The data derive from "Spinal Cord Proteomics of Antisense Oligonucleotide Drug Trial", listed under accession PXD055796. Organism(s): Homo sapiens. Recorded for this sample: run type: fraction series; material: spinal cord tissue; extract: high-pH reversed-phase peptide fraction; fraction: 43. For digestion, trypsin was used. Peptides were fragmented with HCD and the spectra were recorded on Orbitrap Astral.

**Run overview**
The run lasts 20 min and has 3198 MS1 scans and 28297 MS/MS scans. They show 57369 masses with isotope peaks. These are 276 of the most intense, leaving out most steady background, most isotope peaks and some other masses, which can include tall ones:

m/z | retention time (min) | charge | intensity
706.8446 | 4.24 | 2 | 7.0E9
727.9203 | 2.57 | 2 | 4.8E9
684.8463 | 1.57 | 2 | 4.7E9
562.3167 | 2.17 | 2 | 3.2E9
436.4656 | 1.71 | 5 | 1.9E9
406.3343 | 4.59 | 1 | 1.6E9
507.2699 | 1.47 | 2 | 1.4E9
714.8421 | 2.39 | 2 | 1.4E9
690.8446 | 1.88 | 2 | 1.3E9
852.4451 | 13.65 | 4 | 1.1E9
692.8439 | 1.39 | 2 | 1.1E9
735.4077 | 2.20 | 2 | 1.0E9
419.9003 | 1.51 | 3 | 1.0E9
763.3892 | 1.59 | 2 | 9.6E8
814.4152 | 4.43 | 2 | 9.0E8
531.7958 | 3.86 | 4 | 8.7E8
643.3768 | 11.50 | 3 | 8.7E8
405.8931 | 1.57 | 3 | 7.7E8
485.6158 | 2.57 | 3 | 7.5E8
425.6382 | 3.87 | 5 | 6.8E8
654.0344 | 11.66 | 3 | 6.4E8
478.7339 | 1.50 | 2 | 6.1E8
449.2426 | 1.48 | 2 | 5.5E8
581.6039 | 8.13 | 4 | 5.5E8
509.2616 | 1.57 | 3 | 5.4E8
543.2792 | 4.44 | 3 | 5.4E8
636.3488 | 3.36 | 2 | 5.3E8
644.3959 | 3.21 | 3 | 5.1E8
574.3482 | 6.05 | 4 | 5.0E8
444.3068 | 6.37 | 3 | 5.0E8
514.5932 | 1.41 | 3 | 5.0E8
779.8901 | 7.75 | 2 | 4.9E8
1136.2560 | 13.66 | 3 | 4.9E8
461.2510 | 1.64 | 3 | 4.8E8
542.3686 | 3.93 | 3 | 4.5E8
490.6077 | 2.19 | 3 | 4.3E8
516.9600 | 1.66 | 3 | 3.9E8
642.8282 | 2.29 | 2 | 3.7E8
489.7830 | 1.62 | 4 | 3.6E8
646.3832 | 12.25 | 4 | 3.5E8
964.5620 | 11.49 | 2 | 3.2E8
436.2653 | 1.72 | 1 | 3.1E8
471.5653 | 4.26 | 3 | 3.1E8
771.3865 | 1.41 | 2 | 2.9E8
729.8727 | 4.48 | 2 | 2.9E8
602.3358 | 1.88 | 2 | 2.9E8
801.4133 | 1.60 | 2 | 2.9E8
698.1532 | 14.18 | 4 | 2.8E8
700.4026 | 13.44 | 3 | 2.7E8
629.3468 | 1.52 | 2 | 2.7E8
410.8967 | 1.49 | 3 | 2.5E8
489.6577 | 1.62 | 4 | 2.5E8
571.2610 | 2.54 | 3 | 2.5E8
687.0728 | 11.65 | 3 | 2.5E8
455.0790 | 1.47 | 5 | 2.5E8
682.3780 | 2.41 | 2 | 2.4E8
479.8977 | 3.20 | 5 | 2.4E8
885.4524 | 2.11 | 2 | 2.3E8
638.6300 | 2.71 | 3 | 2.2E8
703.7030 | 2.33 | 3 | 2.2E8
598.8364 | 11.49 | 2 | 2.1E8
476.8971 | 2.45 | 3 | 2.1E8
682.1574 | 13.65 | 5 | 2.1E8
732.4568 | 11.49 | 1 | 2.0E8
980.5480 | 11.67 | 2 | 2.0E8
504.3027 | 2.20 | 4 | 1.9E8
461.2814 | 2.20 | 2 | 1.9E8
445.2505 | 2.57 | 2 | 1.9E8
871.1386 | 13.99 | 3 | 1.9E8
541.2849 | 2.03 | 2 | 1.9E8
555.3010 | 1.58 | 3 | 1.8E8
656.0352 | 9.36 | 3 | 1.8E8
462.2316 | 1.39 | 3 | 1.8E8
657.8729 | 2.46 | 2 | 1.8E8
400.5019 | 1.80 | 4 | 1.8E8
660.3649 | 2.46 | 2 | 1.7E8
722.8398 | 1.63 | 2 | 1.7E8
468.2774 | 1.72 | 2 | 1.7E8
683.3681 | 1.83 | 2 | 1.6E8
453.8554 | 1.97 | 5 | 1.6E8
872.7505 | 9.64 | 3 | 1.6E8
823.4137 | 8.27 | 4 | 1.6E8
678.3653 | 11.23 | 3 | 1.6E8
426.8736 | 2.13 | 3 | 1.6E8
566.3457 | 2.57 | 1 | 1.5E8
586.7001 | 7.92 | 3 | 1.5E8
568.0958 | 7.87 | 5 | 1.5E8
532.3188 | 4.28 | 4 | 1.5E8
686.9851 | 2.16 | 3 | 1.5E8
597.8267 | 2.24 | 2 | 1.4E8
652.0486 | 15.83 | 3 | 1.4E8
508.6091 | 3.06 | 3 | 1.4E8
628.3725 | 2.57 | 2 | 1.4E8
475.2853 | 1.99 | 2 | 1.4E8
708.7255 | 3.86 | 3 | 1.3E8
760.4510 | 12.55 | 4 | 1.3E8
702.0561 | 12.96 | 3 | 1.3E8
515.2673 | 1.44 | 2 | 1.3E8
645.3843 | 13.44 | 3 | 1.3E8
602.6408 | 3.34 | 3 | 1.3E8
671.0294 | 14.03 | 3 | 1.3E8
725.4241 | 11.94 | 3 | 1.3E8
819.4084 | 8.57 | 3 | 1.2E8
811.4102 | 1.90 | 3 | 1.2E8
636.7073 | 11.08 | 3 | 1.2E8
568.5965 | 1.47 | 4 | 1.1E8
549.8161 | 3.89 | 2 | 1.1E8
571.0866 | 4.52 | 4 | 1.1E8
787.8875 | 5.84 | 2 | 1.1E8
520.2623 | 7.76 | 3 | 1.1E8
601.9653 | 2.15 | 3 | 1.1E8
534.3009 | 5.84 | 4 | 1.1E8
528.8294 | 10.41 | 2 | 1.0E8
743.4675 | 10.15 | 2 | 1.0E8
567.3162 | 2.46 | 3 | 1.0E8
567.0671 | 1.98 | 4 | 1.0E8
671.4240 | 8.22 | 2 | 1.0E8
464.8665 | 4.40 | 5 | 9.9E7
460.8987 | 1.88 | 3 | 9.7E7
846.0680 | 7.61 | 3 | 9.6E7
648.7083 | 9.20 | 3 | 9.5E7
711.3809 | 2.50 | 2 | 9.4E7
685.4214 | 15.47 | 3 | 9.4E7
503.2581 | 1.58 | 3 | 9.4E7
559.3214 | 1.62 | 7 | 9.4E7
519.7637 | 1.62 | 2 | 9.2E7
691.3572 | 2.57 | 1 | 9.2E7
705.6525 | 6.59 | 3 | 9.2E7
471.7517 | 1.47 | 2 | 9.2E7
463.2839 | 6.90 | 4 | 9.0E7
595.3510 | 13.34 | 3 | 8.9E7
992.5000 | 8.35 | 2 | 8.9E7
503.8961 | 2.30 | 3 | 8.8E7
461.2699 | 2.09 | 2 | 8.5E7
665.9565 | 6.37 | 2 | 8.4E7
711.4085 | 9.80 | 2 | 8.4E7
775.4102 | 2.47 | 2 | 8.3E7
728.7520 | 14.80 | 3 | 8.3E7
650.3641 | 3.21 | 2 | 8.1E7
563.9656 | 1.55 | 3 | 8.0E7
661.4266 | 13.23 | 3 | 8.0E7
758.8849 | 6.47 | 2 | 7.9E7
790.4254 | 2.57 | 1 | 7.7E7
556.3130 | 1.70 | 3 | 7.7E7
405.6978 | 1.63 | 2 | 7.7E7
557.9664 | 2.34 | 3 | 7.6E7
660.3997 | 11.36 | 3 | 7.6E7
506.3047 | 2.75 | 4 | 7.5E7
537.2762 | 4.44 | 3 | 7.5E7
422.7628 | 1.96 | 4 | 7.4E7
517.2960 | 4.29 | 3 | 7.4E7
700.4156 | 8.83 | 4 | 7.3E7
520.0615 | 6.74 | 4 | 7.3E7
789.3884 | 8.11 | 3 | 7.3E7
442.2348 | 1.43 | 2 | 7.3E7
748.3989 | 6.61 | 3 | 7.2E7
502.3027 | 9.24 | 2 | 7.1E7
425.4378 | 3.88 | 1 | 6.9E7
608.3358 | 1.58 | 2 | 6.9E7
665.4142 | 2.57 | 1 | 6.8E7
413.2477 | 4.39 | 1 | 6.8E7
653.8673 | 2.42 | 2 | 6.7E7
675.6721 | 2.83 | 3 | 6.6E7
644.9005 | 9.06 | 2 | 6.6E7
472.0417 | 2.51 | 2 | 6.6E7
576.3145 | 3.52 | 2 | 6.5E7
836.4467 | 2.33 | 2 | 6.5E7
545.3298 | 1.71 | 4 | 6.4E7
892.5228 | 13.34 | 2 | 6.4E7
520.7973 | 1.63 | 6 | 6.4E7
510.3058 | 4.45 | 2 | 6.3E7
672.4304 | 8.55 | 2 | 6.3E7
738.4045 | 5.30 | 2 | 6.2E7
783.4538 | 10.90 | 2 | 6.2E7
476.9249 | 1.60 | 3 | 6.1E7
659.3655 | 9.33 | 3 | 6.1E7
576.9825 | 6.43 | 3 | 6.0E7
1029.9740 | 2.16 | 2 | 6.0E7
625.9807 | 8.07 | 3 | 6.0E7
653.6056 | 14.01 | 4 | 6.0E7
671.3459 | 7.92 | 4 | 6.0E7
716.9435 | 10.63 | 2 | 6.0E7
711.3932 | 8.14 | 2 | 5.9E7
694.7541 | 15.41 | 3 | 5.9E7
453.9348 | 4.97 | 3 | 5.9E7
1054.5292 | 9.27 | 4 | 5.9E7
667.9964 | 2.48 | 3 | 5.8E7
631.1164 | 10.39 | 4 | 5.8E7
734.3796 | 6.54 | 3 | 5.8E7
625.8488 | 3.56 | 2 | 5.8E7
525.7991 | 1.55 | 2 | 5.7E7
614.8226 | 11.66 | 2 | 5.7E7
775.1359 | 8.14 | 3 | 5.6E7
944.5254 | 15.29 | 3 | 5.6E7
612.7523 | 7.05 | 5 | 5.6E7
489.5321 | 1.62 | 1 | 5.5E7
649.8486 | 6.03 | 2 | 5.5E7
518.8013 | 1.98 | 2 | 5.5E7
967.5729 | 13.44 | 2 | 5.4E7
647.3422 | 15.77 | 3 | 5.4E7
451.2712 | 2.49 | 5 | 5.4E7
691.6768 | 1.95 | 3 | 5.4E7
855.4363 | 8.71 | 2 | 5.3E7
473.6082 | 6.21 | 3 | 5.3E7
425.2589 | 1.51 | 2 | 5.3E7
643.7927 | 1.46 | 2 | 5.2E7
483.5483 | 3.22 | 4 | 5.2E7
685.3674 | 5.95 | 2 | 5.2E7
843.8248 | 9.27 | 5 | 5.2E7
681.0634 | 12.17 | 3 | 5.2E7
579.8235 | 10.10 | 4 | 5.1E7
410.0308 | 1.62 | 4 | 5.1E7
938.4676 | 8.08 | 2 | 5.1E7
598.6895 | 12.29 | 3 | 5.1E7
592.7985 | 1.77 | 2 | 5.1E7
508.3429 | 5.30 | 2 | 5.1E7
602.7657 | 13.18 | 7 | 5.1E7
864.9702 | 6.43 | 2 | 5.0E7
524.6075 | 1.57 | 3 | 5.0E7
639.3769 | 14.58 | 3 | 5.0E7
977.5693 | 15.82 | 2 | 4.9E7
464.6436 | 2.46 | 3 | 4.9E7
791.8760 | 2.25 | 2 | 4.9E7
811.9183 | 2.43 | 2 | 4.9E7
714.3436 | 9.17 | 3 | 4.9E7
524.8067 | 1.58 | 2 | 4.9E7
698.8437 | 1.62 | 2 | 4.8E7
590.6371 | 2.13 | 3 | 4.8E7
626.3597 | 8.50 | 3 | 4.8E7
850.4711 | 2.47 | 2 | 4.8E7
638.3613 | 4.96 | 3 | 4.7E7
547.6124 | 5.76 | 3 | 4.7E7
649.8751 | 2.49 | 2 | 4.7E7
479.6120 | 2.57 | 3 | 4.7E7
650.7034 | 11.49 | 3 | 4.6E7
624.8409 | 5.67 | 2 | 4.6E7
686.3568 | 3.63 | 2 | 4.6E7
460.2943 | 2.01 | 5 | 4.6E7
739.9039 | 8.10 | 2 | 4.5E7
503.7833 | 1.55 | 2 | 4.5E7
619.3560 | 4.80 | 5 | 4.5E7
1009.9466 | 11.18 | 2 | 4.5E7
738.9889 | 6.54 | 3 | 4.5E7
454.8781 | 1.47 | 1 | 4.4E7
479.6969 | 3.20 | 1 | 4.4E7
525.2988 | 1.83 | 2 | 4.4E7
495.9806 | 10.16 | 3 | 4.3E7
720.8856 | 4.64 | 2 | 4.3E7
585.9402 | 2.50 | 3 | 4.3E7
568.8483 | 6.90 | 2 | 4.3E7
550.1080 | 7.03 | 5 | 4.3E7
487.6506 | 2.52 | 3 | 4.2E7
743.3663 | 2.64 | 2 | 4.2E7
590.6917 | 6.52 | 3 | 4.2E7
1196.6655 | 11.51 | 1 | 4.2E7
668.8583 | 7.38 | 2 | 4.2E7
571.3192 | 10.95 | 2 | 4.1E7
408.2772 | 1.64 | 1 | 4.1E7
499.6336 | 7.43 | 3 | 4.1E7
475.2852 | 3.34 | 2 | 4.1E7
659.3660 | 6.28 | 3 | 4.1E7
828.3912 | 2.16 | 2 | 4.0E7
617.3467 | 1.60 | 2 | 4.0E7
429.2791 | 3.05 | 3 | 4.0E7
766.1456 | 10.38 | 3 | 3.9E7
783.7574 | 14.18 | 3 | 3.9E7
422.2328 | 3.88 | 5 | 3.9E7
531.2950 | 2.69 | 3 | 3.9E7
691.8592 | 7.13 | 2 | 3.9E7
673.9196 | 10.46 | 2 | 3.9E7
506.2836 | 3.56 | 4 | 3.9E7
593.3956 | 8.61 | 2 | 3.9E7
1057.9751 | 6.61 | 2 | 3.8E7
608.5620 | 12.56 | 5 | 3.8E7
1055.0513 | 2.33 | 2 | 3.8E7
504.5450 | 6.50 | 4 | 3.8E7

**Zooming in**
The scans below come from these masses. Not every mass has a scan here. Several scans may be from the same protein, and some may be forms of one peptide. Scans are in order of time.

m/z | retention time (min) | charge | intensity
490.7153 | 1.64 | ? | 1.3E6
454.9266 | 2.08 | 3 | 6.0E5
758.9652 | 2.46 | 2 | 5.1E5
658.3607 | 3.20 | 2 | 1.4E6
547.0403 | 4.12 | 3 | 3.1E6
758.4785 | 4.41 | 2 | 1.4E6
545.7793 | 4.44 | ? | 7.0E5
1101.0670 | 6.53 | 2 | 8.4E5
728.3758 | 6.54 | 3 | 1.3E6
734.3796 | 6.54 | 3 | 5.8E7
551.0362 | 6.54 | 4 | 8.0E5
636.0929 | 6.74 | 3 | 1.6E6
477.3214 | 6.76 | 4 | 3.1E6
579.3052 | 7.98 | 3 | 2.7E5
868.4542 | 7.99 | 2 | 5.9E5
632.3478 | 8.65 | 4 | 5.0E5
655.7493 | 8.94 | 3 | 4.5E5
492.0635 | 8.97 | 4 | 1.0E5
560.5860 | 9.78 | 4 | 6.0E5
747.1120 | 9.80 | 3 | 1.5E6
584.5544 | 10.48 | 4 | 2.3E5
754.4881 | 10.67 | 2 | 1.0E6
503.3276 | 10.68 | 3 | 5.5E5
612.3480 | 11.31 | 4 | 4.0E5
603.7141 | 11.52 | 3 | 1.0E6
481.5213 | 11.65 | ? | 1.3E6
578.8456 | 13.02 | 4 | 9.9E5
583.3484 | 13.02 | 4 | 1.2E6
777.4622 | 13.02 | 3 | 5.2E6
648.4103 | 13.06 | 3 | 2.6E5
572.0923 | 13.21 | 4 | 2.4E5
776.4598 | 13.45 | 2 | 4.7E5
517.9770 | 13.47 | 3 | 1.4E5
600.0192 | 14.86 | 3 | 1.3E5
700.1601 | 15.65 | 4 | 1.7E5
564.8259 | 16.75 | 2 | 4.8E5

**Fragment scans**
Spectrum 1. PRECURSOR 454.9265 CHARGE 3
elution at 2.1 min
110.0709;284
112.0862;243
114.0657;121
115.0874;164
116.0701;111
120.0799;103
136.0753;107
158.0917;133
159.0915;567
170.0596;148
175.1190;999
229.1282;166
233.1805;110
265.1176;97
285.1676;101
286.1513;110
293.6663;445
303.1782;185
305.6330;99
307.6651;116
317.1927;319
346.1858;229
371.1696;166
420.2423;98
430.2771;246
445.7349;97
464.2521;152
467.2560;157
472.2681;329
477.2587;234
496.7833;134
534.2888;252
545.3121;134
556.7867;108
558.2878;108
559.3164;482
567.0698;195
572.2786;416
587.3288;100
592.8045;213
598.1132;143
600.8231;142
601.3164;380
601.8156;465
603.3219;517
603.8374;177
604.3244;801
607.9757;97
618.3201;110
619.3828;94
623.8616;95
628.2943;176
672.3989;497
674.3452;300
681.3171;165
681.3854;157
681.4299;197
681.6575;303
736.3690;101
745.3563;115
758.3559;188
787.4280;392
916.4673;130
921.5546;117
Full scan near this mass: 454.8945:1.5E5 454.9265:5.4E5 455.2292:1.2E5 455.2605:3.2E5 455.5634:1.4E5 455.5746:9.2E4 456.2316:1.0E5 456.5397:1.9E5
Peak labels:
  175.1190 y1 +R
  317.1927 y3 +AA
  430.2771 y4 +L
  559.3164 y5 +E
  672.3989 y6 +L
  787.4280 y7 +D
  472.2681 y8^2+ +R
  420.2423 b1 +[TMTpro]-D
  346.1858 b3^2+ +RD
  467.2560 b5^2+ +LE
  158.0917 y1-NH3
  229.1282 y2-NH3
  674.3452 b3-NH3
  916.4673 b5-NH3
  112.0862 imm(R-NH3)
Possible sequences:
1) [TMTpro]-DRDLELAAR: 99%
From: Trafficking kinesin-binding protein 2 (TRAK2, O60296)

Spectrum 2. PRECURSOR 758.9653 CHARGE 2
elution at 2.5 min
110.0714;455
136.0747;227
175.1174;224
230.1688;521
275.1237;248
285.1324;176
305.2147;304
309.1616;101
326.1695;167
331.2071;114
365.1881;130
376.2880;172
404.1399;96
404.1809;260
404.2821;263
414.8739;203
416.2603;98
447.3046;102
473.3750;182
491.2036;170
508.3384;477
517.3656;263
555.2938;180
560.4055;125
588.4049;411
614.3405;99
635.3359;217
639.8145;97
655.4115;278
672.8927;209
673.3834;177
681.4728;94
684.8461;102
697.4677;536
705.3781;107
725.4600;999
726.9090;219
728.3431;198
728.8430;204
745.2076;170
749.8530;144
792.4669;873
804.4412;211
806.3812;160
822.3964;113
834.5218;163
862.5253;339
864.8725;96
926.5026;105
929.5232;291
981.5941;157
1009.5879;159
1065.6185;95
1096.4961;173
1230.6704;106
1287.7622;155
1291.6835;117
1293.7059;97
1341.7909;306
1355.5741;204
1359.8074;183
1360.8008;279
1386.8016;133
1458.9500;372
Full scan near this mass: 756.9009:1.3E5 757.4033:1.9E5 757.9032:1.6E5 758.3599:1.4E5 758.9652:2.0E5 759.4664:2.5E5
Peak labels:
  508.3384 y2 +GK[TMTpro]
  655.4115 y3 +F
  792.4669 y4 +H
  725.4600 b4
  862.5253 b5 +H
  1009.5879 b6 +F
  697.4677 a4
  834.5218 a5
  981.5941 a6
  110.0714 imm(H)
  305.2147 whole tag
Possible sequences:
1) [TMTpro]-AHVLHFGK[TMTpro]: 75%
From: Mini-chromosome maintenance complex-binding protein (MCMBP, Q9BTE3), if the peptide is right

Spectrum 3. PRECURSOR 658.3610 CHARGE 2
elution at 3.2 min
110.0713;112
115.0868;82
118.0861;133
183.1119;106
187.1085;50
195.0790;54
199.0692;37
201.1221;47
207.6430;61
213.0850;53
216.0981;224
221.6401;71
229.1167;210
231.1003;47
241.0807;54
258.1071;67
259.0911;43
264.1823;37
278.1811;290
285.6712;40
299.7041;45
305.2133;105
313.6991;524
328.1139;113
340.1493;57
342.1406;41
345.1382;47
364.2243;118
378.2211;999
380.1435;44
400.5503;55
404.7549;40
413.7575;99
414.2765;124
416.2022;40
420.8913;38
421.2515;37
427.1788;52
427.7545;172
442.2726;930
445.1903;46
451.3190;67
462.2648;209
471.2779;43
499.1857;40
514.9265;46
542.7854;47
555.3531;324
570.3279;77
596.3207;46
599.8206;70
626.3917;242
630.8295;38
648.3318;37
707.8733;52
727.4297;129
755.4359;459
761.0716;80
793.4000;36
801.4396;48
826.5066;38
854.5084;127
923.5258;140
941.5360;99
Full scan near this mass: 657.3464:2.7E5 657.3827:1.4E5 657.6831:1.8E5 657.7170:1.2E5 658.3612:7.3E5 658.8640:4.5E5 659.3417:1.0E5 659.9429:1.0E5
Peak labels:
  118.0861 y1 +V
  442.2726 b1 +[TMTpro]-H
  555.3531 b2 +I
  626.3917 b3 +A
  755.4359 b4 +E
  378.2211 b4^2+
  854.5084 b5 +V
  427.7545 b5^2+
  941.5360 b6 +S
  471.2779 b6^2+
  599.8206 b8^2+ +QE
  229.1167 y2-H2O
  445.1903 y4-NH3
  923.5258 b6-H2O
  462.2648 b6-H2O^2+
  414.2765 a1
  826.5066 a5
  187.1085 int VS
  216.0981 int SQ
  258.1071 int QE
  345.1382 int SQE
  110.0713 imm(H)
  305.2133 whole tag
Possible sequences:
1) [TMTpro]-HIAEVSQEV: 99%
From: Syntaxin-binding protein 1 (STXBP1, P61764)

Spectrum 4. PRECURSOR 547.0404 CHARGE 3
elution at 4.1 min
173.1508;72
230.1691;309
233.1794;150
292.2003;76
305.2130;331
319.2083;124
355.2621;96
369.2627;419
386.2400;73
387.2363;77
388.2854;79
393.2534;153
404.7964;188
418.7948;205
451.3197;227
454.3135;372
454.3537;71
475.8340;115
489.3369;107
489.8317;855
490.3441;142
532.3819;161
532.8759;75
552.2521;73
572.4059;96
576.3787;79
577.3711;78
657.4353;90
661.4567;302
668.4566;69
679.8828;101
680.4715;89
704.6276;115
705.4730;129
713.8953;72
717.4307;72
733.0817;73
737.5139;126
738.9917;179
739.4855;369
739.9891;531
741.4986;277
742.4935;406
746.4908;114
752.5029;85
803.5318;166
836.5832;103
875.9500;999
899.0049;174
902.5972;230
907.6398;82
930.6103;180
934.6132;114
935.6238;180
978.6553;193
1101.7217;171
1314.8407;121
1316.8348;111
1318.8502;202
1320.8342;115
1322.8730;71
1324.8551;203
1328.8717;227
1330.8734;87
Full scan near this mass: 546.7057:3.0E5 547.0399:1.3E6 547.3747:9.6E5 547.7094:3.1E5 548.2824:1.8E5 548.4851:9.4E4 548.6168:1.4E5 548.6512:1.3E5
Peak labels:
  451.3197 y1 +K[TMTpro]
  661.4567 y3 +LP
  803.5318 y5 +AA
  902.5972 y6 +V
  737.5139 b1 +[TMTpro]-K[TMTpro]
  369.2627 b1^2+
  836.5832 b2 +V
  418.7948 b2^2+
  454.3135 b3^2+ +A
  978.6553 b4 +A
  489.8317 b4^2+
  305.2130 whole tag
Possible sequences:
1) [TMTpro]-K[TMTpro]VAALPK[TMTpro]: 95%
From: Ubiquitin-like modifier-activating enzyme 5 (UBA5, Q9GZZ9)

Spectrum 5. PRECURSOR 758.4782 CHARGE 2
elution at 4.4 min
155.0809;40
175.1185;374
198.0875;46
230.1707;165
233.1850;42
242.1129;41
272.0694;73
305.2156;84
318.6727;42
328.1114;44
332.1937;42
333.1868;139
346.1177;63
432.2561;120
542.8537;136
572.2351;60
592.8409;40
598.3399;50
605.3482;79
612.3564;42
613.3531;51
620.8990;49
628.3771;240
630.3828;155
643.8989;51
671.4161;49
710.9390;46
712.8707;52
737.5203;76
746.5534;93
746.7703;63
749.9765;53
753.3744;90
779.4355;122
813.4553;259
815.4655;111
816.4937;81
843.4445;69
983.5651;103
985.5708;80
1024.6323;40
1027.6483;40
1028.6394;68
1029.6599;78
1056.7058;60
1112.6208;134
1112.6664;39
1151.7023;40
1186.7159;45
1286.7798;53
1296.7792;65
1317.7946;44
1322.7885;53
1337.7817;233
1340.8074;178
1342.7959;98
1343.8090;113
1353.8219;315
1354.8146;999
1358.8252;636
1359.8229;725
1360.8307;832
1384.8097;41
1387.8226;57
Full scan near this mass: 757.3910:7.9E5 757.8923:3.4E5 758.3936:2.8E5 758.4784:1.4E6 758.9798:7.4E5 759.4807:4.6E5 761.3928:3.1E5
Peak labels:
  175.1185 y1 +R
  333.1868 y3 +GT
  432.2561 y4 +V
  779.4355 y7 +FSI
  737.5203 b1 +[TMTpro]-K[TMTpro]
  542.8537 b4^2+ +FSI
  620.8990 b6^2+ +VG
  671.4161 b7^2+ +T
  305.2156 whole tag
Possible sequences:
1) [TMTpro]-K[TMTpro]FSIVGTR: 55%
From: Tropomodulin-1 (TMOD1, P28289), if the peptide is right

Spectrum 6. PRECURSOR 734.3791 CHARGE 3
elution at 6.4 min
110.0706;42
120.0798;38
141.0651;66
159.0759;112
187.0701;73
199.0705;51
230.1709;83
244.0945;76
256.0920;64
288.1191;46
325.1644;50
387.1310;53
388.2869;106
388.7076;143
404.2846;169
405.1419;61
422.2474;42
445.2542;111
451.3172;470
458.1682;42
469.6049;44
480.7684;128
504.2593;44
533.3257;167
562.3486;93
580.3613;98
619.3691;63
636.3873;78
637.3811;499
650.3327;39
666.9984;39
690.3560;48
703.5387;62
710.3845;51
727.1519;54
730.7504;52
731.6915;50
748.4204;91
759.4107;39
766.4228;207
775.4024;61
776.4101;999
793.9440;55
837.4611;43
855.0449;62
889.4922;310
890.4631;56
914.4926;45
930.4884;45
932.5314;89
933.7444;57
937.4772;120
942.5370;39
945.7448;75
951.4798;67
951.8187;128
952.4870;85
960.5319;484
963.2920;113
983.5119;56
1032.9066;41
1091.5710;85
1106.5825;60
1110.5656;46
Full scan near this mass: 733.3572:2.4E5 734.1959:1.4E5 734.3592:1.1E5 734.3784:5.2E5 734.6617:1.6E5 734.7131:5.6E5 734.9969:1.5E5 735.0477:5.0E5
Peak labels:
  451.3172 y1 +K[TMTpro]
  580.3613 y2 +E
  637.3811 y3 +G
  766.4228 y4 +E
  837.4611 y5 +A
  952.4870 y6 +D
  1110.5656 y8 +GT
  404.2846 b1 +[TMTpro]-V
  533.3257 b2 +E
  776.4101 b4 +QD
  889.4922 b5 +L
  960.5319 b6 +A
  1091.5710 b7 +M
  562.3486 y2-H2O
  619.3691 y3-H2O
  748.4204 y4-H2O
  932.5314 a6
  141.0651 int GT-H2O
  159.0759 int GT
  187.0701 int DA
  244.0945 int QD
  288.1191 int TDA
  405.1419 int MGTD
Possible sequences:
1) [TMTpro]-VEQDLAMGTDAEGEK[TMTpro]: 99%
From: Syntaxin-binding protein 1 (STXBP1, P61764)

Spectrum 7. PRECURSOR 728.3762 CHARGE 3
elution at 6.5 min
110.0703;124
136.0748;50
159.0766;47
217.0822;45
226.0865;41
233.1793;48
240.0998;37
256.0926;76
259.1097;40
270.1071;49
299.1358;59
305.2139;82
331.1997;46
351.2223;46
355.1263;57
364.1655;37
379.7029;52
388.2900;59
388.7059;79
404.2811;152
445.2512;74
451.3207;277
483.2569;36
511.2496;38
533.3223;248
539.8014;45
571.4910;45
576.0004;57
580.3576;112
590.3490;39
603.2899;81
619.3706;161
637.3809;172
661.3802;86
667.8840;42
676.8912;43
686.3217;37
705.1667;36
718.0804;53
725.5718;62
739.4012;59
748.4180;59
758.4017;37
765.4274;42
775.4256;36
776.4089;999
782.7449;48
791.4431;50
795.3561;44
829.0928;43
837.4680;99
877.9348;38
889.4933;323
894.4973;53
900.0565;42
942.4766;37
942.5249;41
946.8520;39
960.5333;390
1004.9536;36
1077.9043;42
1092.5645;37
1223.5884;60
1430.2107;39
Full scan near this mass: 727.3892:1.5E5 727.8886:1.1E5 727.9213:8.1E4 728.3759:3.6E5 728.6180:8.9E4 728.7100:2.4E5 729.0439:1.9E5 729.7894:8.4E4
Relative to scan 6, this peptide measures about 18.01 Da lighter. The peaks in common include scan 6's b2, b4, b5, b6, y1, y2, y3 and y5. Shifted by that mass: scan 6's y8 to 1092.5645.
Peak labels:
  451.3207 y1 +K[TMTpro]
  580.3576 y2 +E
  637.3809 y3 +G
  837.4680 y5 +AE
  1092.5645 y8 +GT[Dehydrated]D
  1223.5884 y9 +M
  404.2811 b1 +[TMTpro]-V
  533.3223 b2 +E
  661.3802 b3 +Q
  776.4089 b4 +D
  889.4933 b5 +L
  960.5333 b6 +A
  619.3706 y3-H2O
  748.4180 y4-H2O
  603.2899 y9-H2O^2+
  758.4017 b4-H2O
  942.5249 b6-H2O
  256.0926 int GT[Dehydrated]D
  270.1071 int T[Dehydrated]DA
  305.2139 whole tag
Possible sequences:
1) [TMTpro]-VEQDLAMGT[Dehydrated]DAEGEK[TMTpro]: 50%
2) [TMTpro]-VEQDLAMGTD[Dehydrated]AEGEK[TMTpro]: 30%
These differ only in where the modification sits.
From: Syntaxin-binding protein 1 (STXBP1, P61764)

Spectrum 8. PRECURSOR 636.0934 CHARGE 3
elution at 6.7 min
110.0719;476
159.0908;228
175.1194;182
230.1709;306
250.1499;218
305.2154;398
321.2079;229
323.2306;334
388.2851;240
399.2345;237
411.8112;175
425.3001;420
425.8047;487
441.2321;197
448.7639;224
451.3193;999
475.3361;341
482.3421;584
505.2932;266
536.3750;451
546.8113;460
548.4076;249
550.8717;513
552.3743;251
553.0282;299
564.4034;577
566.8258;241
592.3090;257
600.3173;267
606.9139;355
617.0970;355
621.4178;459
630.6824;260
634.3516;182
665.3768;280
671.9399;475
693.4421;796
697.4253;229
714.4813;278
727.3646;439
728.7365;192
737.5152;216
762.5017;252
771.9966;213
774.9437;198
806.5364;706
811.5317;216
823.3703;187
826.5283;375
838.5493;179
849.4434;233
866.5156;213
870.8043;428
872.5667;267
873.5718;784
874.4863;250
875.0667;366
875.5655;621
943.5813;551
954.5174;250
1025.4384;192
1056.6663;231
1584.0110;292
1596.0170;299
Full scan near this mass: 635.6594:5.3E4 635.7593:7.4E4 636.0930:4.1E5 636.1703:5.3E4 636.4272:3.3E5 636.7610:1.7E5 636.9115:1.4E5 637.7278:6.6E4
Peak labels:
  451.3193 y1 +K[TMTpro]
  564.4034 y2 +I
  693.4421 y3 +E
  806.5364 y4 +L
  943.5813 y5 +H
  1056.6663 y6 +I
  737.5152 b1 +[TMTpro]-K[TMTpro]
  425.8047 b2^2+ +L
  482.3421 b3^2+ +I
  550.8717 b4^2+ +H
  671.9399 b6^2+ +LE
  110.0719 imm(H)
  305.2154 whole tag
Possible sequences:
1) [TMTpro]-K[TMTpro]LIHLEIK[TMTpro]: 99%
From: Dual specificity mitogen-activated protein kinase kinase 1 (MAP2K1, Q02750) (or a close relative)

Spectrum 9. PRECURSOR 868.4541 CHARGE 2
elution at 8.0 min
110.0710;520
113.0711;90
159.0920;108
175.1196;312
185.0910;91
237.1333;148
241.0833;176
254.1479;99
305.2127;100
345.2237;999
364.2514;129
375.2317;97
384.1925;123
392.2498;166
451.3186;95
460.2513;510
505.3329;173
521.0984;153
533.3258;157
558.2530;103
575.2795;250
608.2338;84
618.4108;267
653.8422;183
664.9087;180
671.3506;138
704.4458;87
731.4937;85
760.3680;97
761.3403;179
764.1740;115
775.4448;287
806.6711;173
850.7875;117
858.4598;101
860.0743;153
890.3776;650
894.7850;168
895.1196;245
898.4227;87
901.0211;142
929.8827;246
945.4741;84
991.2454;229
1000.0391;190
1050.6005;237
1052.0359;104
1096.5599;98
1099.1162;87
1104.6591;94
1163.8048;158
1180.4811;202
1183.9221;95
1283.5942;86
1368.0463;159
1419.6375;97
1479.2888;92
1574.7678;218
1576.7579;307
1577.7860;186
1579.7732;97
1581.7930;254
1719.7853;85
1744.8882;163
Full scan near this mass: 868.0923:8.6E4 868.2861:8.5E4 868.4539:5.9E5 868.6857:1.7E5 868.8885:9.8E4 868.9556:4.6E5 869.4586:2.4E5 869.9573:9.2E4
Peak labels:
  175.1196 y1 +R
  345.2237 y3 +LG
  460.2513 y4 +D
  575.2795 y5 +D
  761.3403 y7 +GE
  890.3776 y8 +E
  392.2498 b1 +[TMTpro]-S
  505.3329 b2 +L
  618.4108 b3 +I
  731.4937 b4 +I
  558.2530 y5-NH3
  364.2514 a1
  305.2127 whole tag
Possible sequences:
1) [TMTpro]-SLIIDEGEDDLGR: 99%
From: Copper chaperone for superoxide dismutase (CCS, O14618)

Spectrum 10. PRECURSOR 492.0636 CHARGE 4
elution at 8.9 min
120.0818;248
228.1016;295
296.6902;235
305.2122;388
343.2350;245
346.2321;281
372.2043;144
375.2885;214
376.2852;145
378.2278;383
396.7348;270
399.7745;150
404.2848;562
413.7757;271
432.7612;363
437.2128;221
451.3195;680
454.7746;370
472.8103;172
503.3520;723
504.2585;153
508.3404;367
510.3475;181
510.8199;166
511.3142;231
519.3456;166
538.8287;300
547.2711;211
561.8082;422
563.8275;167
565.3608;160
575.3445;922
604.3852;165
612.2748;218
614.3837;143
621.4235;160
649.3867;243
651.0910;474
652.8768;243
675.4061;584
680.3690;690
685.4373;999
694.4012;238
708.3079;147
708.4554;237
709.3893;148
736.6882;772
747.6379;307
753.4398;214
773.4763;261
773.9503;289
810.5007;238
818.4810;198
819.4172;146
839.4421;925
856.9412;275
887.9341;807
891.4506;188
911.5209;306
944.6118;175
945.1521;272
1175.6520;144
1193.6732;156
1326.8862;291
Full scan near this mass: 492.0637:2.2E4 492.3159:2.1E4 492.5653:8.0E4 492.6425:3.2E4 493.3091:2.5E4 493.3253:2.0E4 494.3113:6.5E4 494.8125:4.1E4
Peak labels:
  454.7746 y5^2+
  511.3142 y6^2+ +L
  575.3445 y7^2+ +Q
  675.4061 y9^2+ +SL
  404.2848 b1 +[TMTpro]-V
  503.3520 b2 +V
  944.6118 b6
  376.2852 a1
  305.2122 whole tag
Possible sequences:
1) [TMTpro]-VVISLQLTAEK[TMTpro]R: 98%
From: Peroxiredoxin-6 (PRDX6, P30041)

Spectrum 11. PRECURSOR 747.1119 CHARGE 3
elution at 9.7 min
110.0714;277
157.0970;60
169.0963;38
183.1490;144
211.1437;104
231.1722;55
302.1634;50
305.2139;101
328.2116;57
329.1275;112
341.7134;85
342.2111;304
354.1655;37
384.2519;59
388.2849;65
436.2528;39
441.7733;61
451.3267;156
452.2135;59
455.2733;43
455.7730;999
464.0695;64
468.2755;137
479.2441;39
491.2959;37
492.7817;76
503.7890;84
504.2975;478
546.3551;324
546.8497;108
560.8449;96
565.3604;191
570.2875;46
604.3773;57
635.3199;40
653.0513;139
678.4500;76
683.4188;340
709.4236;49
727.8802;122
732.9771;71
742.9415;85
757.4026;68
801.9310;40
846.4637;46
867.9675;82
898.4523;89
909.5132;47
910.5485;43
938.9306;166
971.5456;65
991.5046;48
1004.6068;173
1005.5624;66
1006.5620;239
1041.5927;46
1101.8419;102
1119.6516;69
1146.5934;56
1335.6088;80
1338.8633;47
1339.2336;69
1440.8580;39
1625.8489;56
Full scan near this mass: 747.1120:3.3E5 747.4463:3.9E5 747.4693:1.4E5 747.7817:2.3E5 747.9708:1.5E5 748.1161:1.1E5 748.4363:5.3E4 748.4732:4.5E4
Peak labels:
  451.3267 y1 +K[TMTpro]
  565.3604 y2 +N
  678.4500 y3 +L
  909.5132 y5 +AC[Carbamidomethyl]
  1006.5620 y6 +P
  503.7890 y6^2+
  1119.6516 y7 +L
  546.3551 b2 +[TMTpro]-LQ
  683.4188 b3 +H
  342.2111 b3^2+
  910.5485 b5 +IN
  455.7730 b5^2+
  504.2975 b6^2+ +P
  560.8449 b7^2+ +L
  169.0963 int PA
  183.1490 int PL-CO
  211.1437 int PL
  329.1275 int PAC[Carbamidomethyl]
  110.0714 imm(H)
  305.2139 whole tag
Possible sequences:
1) [TMTpro]-LQHINPLLPAC[Carbamidomethyl]LNK[TMTpro]: 99%
From: Mini-chromosome maintenance complex-binding protein (MCMBP, Q9BTE3)

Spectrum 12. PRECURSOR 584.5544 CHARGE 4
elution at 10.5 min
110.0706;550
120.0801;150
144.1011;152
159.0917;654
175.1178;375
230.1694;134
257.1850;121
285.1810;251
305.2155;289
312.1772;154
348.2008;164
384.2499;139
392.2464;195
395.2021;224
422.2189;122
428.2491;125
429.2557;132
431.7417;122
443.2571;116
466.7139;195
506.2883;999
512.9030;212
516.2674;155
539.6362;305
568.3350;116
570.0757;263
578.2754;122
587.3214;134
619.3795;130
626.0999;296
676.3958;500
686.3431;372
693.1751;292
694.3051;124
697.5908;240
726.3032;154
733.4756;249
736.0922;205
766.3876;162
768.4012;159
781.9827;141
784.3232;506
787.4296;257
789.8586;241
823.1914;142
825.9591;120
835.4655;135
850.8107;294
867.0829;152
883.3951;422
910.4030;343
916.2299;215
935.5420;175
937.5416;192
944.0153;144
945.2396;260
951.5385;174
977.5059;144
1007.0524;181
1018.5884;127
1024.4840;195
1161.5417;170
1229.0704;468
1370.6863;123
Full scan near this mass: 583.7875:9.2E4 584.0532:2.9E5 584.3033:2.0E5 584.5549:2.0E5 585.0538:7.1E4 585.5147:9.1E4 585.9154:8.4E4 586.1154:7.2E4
Peak labels:
  175.1178 y1 +R
  312.1772 y2 +H
  516.2674 y4 +FG
  910.4030 y7 +AC[Carbamidomethyl]Y
  1370.6863 y11
  392.2464 b1 +[TMTpro]-S
  506.2883 b2 +N
  619.3795 b3 +L
  676.3958 b4 +G
  348.2008 int PLH
  110.0706 imm(H)
  120.0801 imm(F)
  159.0917 imm(W)
  305.2155 whole tag
Possible sequences:
1) [TMTpro]-SNLGWTPLHLAC[Carbamidomethyl]YFGHR as its M+2 isotope: 99%
From: Oxysterol-binding protein-related protein 1 (OSBPL1A, Q9BXW6)

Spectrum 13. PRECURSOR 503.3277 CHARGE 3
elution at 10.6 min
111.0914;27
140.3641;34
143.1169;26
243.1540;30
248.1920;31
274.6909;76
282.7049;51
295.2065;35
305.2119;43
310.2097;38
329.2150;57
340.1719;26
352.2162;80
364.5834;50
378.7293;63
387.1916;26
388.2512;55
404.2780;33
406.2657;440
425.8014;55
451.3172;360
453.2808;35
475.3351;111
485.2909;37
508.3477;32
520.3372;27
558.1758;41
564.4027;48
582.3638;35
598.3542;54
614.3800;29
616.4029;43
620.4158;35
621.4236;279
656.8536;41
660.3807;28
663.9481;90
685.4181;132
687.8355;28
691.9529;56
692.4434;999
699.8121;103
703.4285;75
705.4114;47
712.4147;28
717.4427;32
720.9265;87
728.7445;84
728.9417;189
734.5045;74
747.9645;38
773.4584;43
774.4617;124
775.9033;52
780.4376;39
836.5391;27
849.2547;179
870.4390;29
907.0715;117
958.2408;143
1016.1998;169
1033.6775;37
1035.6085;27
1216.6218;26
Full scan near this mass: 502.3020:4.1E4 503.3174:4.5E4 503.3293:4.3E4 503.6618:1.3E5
Peak labels:
  451.3172 y1 +K[TMTpro]
  564.4027 y2 +L
  282.7049 y2^2+
  621.4236 y3 +G
  734.5045 y4 +L
  406.2657 b1 +[TMTpro]-T
  616.4029 b3 +PL
  703.4285 b4 +S
  774.4617 b5 +A
  685.4181 b4-H2O
  305.2119 whole tag
Possible sequences:
1) [TMTpro]-TPLSALGLK[TMTpro]: 99%
From: Tensin-1 (TNS1, Q9HBL0)

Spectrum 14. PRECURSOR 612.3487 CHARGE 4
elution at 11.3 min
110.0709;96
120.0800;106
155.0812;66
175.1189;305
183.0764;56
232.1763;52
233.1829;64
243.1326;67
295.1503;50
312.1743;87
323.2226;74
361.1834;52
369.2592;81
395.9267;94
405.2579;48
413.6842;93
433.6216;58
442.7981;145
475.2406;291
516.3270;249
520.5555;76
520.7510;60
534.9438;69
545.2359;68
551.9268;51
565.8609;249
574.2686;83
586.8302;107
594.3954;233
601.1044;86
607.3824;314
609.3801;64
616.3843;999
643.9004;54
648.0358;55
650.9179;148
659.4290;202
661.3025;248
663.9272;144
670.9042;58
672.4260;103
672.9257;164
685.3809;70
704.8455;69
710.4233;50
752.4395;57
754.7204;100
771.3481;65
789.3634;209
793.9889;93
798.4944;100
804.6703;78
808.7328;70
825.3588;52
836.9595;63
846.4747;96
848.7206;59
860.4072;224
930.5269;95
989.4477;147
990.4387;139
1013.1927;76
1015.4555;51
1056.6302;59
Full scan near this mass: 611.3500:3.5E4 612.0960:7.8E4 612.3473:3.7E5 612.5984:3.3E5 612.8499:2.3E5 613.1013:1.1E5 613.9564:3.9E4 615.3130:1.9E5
Peak labels:
  175.1189 y1 +R
  312.1743 y2 +H
  475.2406 y3 +Y
  661.3025 y5 +AD
  789.3634 y6 +Q
  860.4072 y7 +A
  989.4477 y8 +E
  369.2592 b1^2+ +[TMTpro]-K[TMTpro]
  442.7981 b2^2+ +F
  516.3270 b3^2+ +F
  565.8609 b4^2+ +V
  616.3843 b5^2+ +T
  672.9257 b6^2+ +L
  793.9889 b8^2+ +LE
  295.1503 y2-NH3
  771.3481 y6-H2O
  607.3824 b5-H2O^2+
  663.9272 b6-H2O^2+
  243.1326 int LE
  110.0709 imm(H)
  120.0800 imm(F)
Possible sequences:
1) [TMTpro]-K[TMTpro]FFVTLLEAQADYHR: 99%
From: Rho GTPase-activating protein 17 (ARHGAP17, Q68EM7)

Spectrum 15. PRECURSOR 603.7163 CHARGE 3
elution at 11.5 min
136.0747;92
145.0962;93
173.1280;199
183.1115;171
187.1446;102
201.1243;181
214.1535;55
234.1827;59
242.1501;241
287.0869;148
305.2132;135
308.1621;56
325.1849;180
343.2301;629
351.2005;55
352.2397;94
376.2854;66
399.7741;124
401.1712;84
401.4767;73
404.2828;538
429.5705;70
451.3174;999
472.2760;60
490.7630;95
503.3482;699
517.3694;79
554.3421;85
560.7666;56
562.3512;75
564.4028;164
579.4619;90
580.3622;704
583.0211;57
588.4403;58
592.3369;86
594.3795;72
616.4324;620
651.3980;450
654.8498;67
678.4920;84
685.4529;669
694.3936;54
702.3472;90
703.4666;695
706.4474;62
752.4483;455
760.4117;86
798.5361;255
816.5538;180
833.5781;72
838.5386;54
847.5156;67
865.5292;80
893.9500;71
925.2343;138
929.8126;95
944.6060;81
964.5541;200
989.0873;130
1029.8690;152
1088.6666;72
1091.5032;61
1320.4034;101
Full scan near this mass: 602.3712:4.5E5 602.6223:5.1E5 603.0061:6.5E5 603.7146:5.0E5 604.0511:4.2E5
Relative to scan 10, this peptide measures about 156.10 Da lighter. Recurring here: that scan's b1, b2 and b6.
Peak labels:
  451.3174 y1 +K[TMTpro]
  580.3622 y2 +E
  651.3980 y3 +A
  752.4483 y4 +T
  865.5292 y5 +L
  404.2828 b1 +[TMTpro]-V
  503.3482 b2 +V
  616.4324 b3 +I
  703.4666 b4 +S
  816.5538 b5 +L
  944.6060 b6 +Q
  562.3512 y2-H2O
  847.5156 y5-H2O
  1088.6666 y7-H2O
  685.4529 b4-H2O
  798.5361 b5-H2O
  376.2854 a1
  588.4403 a3
  173.1280 int IS-CO
  183.1115 int IS-H2O
  201.1243 int IS
  214.1535 int LQ-CO
  242.1501 int LQ
  305.2132 whole tag
Possible sequences:
1) [TMTpro]-VVISLQLTAEK[TMTpro]: 99%
From: Peroxiredoxin-6 (PRDX6, P30041)

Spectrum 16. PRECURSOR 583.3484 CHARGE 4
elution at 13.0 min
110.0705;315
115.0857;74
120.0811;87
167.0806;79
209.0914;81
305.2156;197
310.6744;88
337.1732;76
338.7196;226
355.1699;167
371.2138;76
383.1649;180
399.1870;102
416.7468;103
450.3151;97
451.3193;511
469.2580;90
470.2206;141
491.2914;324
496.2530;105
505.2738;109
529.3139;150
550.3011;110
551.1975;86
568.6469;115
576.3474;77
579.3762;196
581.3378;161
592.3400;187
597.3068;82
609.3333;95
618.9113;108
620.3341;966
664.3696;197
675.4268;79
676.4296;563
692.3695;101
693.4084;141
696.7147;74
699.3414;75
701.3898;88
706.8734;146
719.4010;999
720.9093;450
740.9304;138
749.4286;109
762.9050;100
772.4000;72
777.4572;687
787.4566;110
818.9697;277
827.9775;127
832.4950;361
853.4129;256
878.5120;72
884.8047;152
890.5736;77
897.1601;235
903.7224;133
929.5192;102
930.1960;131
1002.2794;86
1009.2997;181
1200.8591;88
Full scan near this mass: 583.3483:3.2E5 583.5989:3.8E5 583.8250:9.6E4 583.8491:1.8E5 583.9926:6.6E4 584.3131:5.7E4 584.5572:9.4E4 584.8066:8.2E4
Peak labels:
  451.3193 y1 +K[TMTpro]
  579.3762 y2 +Q
  676.4296 y3 +P
  338.7196 y3^2+
  890.5736 y5 +LT
  693.4084 y10^2+
  491.2914 b1 +[TMTpro]-W
  620.3341 b2 +E
  719.4010 b3 +V
  832.4950 b4 +L
  664.3696 b9^2+
  720.9093 b10^2+ +I
  777.4572 b11^2+ +L
  827.9775 b12^2+ +T
  740.9304 y11-H2O^2+
  701.3898 b3-H2O
  818.9697 b12-H2O^2+
  592.3400 a2
  383.1649 int GSTH
  110.0705 imm(H)
  305.2156 whole tag
Possible sequences:
1) [TMTpro]-WEVLIGSTHILTPQK[TMTpro]: 99%
From: Syntaxin-binding protein 1 (STXBP1, P61764)

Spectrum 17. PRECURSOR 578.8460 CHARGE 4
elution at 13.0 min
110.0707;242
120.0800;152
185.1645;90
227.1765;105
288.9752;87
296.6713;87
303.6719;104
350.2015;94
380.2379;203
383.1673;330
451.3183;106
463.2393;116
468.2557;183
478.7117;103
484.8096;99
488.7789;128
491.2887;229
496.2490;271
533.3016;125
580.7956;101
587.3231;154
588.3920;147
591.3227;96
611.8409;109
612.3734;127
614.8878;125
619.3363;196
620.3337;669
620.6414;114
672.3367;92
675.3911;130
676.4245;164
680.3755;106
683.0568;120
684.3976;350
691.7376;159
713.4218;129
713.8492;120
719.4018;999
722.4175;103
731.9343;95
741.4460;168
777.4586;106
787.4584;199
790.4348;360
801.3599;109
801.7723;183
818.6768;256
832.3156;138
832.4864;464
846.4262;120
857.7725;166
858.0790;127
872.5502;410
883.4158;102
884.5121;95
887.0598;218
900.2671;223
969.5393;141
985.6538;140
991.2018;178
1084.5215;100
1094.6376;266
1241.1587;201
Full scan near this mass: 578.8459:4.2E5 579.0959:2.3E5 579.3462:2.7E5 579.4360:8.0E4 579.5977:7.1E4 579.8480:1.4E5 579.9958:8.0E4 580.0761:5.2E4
Relative to scan 16, this peptide measures about 18.01 Da lighter. Shared peaks include that scan's b1, b2, b3, b4, b11^2+, y1 and y3. Moved by the same mass, divided by the ion's charge: scan 16's y5 to 872.5502, y10^2+ to 684.3976.
Peak labels:
  451.3183 y1 +K[TMTpro]
  676.4245 y3 +PQ
  380.2379 y4^2+ +T[Dehydrated]
  872.5502 y5 +L
  612.3734 y8^2+ +THI
  684.3976 y10^2+ +GS
  491.2887 b1 +[TMTpro]-W
  620.3337 b2 +E
  719.4018 b3 +V
  832.4864 b4 +L
  777.4586 b11^2+
  741.4460 y4-H2O
  484.8096 y6-NH3^2+
  675.3911 y10-H2O^2+
  731.9343 y11-H2O^2+
  227.1765 int LI
  383.1673 int GSTH
  110.0707 imm(H)
Possible sequences:
1) [TMTpro]-WEVLIGSTHILT[Dehydrated]PQK[TMTpro]: 90%
From: Syntaxin-binding protein 1 (STXBP1, P61764)

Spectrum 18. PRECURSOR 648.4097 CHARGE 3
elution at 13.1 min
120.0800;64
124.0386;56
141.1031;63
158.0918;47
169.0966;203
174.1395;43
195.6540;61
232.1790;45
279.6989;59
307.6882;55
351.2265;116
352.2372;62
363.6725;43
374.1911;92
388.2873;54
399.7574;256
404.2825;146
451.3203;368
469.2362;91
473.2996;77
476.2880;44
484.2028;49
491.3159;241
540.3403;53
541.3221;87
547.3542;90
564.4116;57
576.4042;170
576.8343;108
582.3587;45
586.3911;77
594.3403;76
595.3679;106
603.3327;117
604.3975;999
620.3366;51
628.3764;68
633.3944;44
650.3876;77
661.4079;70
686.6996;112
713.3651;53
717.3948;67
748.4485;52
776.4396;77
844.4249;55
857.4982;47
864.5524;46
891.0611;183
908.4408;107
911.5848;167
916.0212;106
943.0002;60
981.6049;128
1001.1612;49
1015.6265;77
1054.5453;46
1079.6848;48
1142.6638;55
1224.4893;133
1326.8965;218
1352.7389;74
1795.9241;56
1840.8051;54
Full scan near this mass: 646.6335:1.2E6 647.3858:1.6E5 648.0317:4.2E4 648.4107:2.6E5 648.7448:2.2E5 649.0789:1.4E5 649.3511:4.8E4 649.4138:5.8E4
Peak labels:
  451.3203 y1 +K[TMTpro]
  564.4116 y2 +I
  864.5524 y5 +VSN
  404.2825 b1 +[TMTpro]-V
  491.3159 b2 +S
  604.3975 b3 +L
  911.5848 b6 +PPI
  1079.6848 b8 +PA
  661.4079 y3-NH3
  748.4485 y4-NH3
  1015.6265 y7-NH3
  473.2996 b2-H2O
  586.3911 b3-H2O
  576.4042 a3
  476.2880 int PPIPA
Possible sequences:
1) [TMTpro]-VSLPPIPAVSNIK[TMTpro]: 99%
From: Ubiquitin-associated protein 1 (UBAP1, Q9NZ09)

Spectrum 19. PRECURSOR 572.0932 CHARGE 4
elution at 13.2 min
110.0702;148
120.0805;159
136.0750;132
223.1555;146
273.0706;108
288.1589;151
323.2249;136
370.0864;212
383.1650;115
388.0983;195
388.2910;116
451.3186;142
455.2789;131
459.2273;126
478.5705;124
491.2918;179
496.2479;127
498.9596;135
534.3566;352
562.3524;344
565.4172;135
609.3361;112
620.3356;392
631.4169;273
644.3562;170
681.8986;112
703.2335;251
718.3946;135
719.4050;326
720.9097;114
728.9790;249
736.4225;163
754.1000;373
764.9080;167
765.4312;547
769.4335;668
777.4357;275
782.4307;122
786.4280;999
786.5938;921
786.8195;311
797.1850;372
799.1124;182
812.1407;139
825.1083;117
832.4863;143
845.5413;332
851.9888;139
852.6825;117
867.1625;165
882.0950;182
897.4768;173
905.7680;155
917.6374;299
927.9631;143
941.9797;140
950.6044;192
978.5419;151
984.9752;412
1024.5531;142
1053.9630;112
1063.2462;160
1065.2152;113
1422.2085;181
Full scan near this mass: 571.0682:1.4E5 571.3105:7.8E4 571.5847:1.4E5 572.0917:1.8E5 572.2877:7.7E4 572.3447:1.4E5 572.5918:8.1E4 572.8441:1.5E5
Peak labels:
  451.3186 y1 +K[TMTpro]
  534.3566 y2 +T[Dehydrated]
  631.4169 y3 +P
  845.5413 y5 +LT
  491.2918 b1 +[TMTpro]-W
  620.3356 b2 +E
  719.4050 b3 +V
  832.4863 b4 +L
  720.9097 b10^2+
  110.0702 imm(H)
Possible sequences:
1) [TMTpro]-WEVLIGSTHILTPT[Dehydrated]K[TMTpro]: 90%
From: a variant or close relative of Syntaxin-binding protein 1 (STXBP1, P61764)

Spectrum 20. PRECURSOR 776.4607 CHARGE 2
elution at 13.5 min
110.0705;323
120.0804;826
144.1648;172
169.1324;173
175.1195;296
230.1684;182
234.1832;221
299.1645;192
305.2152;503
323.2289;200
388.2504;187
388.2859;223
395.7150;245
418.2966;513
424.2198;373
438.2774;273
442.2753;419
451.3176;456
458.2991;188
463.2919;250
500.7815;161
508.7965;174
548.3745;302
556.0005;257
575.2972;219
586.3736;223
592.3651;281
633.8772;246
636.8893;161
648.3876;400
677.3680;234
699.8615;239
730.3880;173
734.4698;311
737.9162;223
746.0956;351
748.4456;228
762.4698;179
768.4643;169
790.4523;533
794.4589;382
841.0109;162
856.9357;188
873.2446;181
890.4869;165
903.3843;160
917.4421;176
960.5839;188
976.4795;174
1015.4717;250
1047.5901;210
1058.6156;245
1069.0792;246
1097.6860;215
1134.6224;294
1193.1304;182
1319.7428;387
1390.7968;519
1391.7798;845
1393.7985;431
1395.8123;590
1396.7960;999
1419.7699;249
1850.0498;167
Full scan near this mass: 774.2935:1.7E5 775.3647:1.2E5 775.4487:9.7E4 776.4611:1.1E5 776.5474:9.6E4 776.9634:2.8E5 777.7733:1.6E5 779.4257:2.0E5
Peak labels:
  175.1195 y1 +R
  677.3680 y7
  790.4523 y8 +L
  1047.5901 y11 +SGI
  1134.6224 y12 +S
  418.2966 b1 +[TMTpro]-L
  592.3651 b3 +SS
  762.4698 b5 +GI
  734.4698 a5
  120.0804 imm(F)
  305.2152 whole tag
Possible sequences:
1) [TMTpro]-LSSGILGAIGFGR: 99%
From: Ectopic P granules protein 5 homolog (EPG5, Q9HCE0)

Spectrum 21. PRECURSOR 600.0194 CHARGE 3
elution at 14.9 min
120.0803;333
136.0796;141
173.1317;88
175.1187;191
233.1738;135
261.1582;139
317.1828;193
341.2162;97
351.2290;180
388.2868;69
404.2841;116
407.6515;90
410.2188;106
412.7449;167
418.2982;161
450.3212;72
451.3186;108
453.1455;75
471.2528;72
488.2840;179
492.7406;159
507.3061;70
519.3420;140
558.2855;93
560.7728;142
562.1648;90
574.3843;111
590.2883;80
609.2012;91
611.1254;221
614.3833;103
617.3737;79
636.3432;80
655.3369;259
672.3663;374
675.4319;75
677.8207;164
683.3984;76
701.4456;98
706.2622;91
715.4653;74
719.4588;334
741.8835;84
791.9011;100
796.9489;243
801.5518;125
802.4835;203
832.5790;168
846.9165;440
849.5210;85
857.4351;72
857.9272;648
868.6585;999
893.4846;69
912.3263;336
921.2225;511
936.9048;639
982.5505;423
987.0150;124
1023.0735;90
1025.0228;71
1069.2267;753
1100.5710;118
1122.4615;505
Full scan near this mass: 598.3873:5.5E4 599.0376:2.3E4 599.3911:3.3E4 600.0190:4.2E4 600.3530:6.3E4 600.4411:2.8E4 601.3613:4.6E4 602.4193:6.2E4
Peak labels:
  175.1187 y1 +R
  488.2840 y4 +AIE
  672.3663 y6 +PS
  410.2188 y7^2+ +F
  418.2982 b1 +[TMTpro]-L
  519.3420 b2 +T
  719.4588 b4 +VT
  471.2528 y4-NH3
  558.2855 y5-NH3
  655.3369 y6-NH3
  701.4456 b4-H2O
  120.0803 imm(F)
Possible sequences:
1) [TMTpro]-LTVTLFFPSAIER: 90%
From: ATP-binding cassette sub-family C member 4 (ABCC4, O15439)

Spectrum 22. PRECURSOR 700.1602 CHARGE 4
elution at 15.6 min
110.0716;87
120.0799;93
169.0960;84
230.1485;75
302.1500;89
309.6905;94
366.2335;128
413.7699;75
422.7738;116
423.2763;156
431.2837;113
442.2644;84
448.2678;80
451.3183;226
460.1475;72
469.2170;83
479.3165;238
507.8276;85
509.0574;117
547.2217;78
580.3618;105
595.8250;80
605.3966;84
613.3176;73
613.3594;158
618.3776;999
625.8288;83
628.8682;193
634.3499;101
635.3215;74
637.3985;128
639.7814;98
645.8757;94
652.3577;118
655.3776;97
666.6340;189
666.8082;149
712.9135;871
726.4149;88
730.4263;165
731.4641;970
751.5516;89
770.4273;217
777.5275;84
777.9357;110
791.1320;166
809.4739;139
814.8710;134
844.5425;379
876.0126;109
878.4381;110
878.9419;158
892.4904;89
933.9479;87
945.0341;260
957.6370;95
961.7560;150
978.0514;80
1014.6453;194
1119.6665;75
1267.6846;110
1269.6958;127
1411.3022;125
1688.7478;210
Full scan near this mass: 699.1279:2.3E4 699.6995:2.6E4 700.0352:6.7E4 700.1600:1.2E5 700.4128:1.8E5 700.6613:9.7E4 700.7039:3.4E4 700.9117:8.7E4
Peak labels:
  451.3183 y1 +K[TMTpro]
  580.3618 y2 +E
  628.8682 y5^2+ +EK[TMTpro]D
  712.9135 y7^2+ +PA
  770.4273 y8^2+ +D
  892.4904 y10^2+ +ML
  618.3776 b3 +[TMTpro]-ELA
  731.4641 b4 +I
  844.5425 b5 +L
  957.6370 b6 +L
  1014.6453 b7 +G
  655.3776 y6-H2O^2+
  169.0960 int PA
  302.1500 int LGM
Possible sequences:
1) [TMTpro]-ELAILLGMLDPAEK[TMTpro]DEK[TMTpro]: 99%
From: Peroxiredoxin-6 (PRDX6, P30041)

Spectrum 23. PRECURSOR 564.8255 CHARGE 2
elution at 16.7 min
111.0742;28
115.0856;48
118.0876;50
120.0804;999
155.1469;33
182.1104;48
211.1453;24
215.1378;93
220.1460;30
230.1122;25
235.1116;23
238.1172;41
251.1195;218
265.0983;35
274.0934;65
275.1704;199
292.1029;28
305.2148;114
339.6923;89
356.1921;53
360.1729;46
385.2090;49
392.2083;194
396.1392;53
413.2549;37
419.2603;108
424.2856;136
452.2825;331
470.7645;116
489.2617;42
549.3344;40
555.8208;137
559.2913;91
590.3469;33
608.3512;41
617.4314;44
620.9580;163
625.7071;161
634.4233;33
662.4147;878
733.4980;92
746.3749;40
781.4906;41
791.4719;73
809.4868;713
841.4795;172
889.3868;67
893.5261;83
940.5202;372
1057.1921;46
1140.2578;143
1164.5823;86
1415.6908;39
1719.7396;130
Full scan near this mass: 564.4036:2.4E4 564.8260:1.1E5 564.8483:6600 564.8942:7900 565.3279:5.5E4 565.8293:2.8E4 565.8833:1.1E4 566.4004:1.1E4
Peak labels:
  118.0876 y1 +V
  452.2825 b1 +[TMTpro]-F
  549.3344 b2 +P
  662.4147 b3 +L
  809.4868 b4 +F
  940.5202 b5 +M
  791.4719 b4-H2O
  424.2856 a1
  634.4233 a3
  781.4906 a4
  555.8208 prec-H2O^2+
  211.1453 int PL
  120.0804 imm(F)
  305.2148 whole tag
Possible sequences:
1) [TMTpro]-FPLFMAV: 98%
From: Glycerol-3-phosphate dehydrogenase [NAD(+)], cytoplasmic (GPD1, P21695)

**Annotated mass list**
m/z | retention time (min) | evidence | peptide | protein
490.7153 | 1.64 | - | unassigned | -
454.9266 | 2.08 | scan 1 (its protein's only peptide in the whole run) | [TMTpro]-DRDLELAAR | TRAK2 (rests on one peptide)
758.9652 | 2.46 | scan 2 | [TMTpro]-AHVLHFGK[TMTpro] (uncertain) | MCMBP, if the peptide is right
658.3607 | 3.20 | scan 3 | [TMTpro]-HIAEVSQEV | STXBP1
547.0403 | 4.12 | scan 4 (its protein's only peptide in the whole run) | [TMTpro]-K[TMTpro]VAALPK[TMTpro] | UBA5 (rests on one peptide)
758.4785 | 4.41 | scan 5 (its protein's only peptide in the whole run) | [TMTpro]-K[TMTpro]FSIVGTR (uncertain) | TMOD1, if the peptide is right (rests on one peptide)
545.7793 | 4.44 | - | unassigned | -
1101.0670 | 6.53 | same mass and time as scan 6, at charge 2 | [TMTpro]-VEQDLAMGTDAEGEK[TMTpro] | STXBP1
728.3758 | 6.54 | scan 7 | [TMTpro]-VEQDLAMGT[Dehydrated]DAEGEK[TMTpro] (site uncertain) | STXBP1
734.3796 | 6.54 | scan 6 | [TMTpro]-VEQDLAMGTDAEGEK[TMTpro] | STXBP1
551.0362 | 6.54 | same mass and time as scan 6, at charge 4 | [TMTpro]-VEQDLAMGTDAEGEK[TMTpro] | STXBP1
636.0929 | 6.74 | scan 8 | [TMTpro]-K[TMTpro]LIHLEIK[TMTpro] | MAP2K1 (or a close relative)
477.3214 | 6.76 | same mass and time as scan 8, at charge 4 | [TMTpro]-K[TMTpro]LIHLEIK[TMTpro] | MAP2K1 (or a close relative)
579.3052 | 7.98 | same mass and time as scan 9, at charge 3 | [TMTpro]-SLIIDEGEDDLGR | CCS
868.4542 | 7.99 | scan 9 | [TMTpro]-SLIIDEGEDDLGR | CCS
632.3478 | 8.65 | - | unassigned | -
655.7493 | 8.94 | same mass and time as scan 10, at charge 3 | [TMTpro]-VVISLQLTAEK[TMTpro]R | PRDX6
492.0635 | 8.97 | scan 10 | [TMTpro]-VVISLQLTAEK[TMTpro]R | PRDX6
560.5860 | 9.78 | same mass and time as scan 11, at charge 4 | [TMTpro]-LQHINPLLPAC[Carbamidomethyl]LNK[TMTpro] | MCMBP
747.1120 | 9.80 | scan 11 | [TMTpro]-LQHINPLLPAC[Carbamidomethyl]LNK[TMTpro] | MCMBP
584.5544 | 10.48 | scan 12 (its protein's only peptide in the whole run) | [TMTpro]-SNLGWTPLHLAC[Carbamidomethyl]YFGHR as its M+2 isotope | OSBPL1A (rests on one peptide)
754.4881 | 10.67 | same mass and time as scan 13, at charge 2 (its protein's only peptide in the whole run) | [TMTpro]-TPLSALGLK[TMTpro] | TNS1 (rests on one peptide)
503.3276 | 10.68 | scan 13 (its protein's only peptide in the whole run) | [TMTpro]-TPLSALGLK[TMTpro] | TNS1 (rests on one peptide)
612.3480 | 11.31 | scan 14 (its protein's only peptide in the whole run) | [TMTpro]-K[TMTpro]FFVTLLEAQADYHR | ARHGAP17 (rests on one peptide)
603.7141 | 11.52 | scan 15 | [TMTpro]-VVISLQLTAEK[TMTpro] | PRDX6
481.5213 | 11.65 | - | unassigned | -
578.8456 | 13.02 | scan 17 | [TMTpro]-WEVLIGSTHILT[Dehydrated]PQK[TMTpro] | STXBP1
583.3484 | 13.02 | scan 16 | [TMTpro]-WEVLIGSTHILTPQK[TMTpro] | STXBP1
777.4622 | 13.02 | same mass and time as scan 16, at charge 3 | [TMTpro]-WEVLIGSTHILTPQK[TMTpro] | STXBP1
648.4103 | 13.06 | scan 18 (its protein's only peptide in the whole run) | [TMTpro]-VSLPPIPAVSNIK[TMTpro] | UBAP1 (rests on one peptide)
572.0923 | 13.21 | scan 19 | [TMTpro]-WEVLIGSTHILTPT[Dehydrated]K[TMTpro] | a variant or close relative of STXBP1
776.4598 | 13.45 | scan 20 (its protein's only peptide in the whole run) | [TMTpro]-LSSGILGAIGFGR | EPG5 (rests on one peptide)
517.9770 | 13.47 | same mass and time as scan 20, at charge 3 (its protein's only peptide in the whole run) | [TMTpro]-LSSGILGAIGFGR | EPG5 (rests on one peptide)
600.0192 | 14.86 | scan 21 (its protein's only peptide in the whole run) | [TMTpro]-LTVTLFFPSAIER | ABCC4 (rests on one peptide)
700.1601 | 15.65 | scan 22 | [TMTpro]-ELAILLGMLDPAEK[TMTpro]DEK[TMTpro] | PRDX6
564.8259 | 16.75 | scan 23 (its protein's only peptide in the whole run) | [TMTpro]-FPLFMAV | GPD1 (rests on one peptide)

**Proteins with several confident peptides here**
- Scans 3, 6, 7, 16, 17 and 19: 4 peptides of Syntaxin-binding protein 1 (STXBP1, P61764) or of its close relatives.
- Scans 10, 15 and 22: 3 peptides of Peroxiredoxin-6 (PRDX6, P30041). These scans cover residues 109-125 and 163-174 of its 224 residues.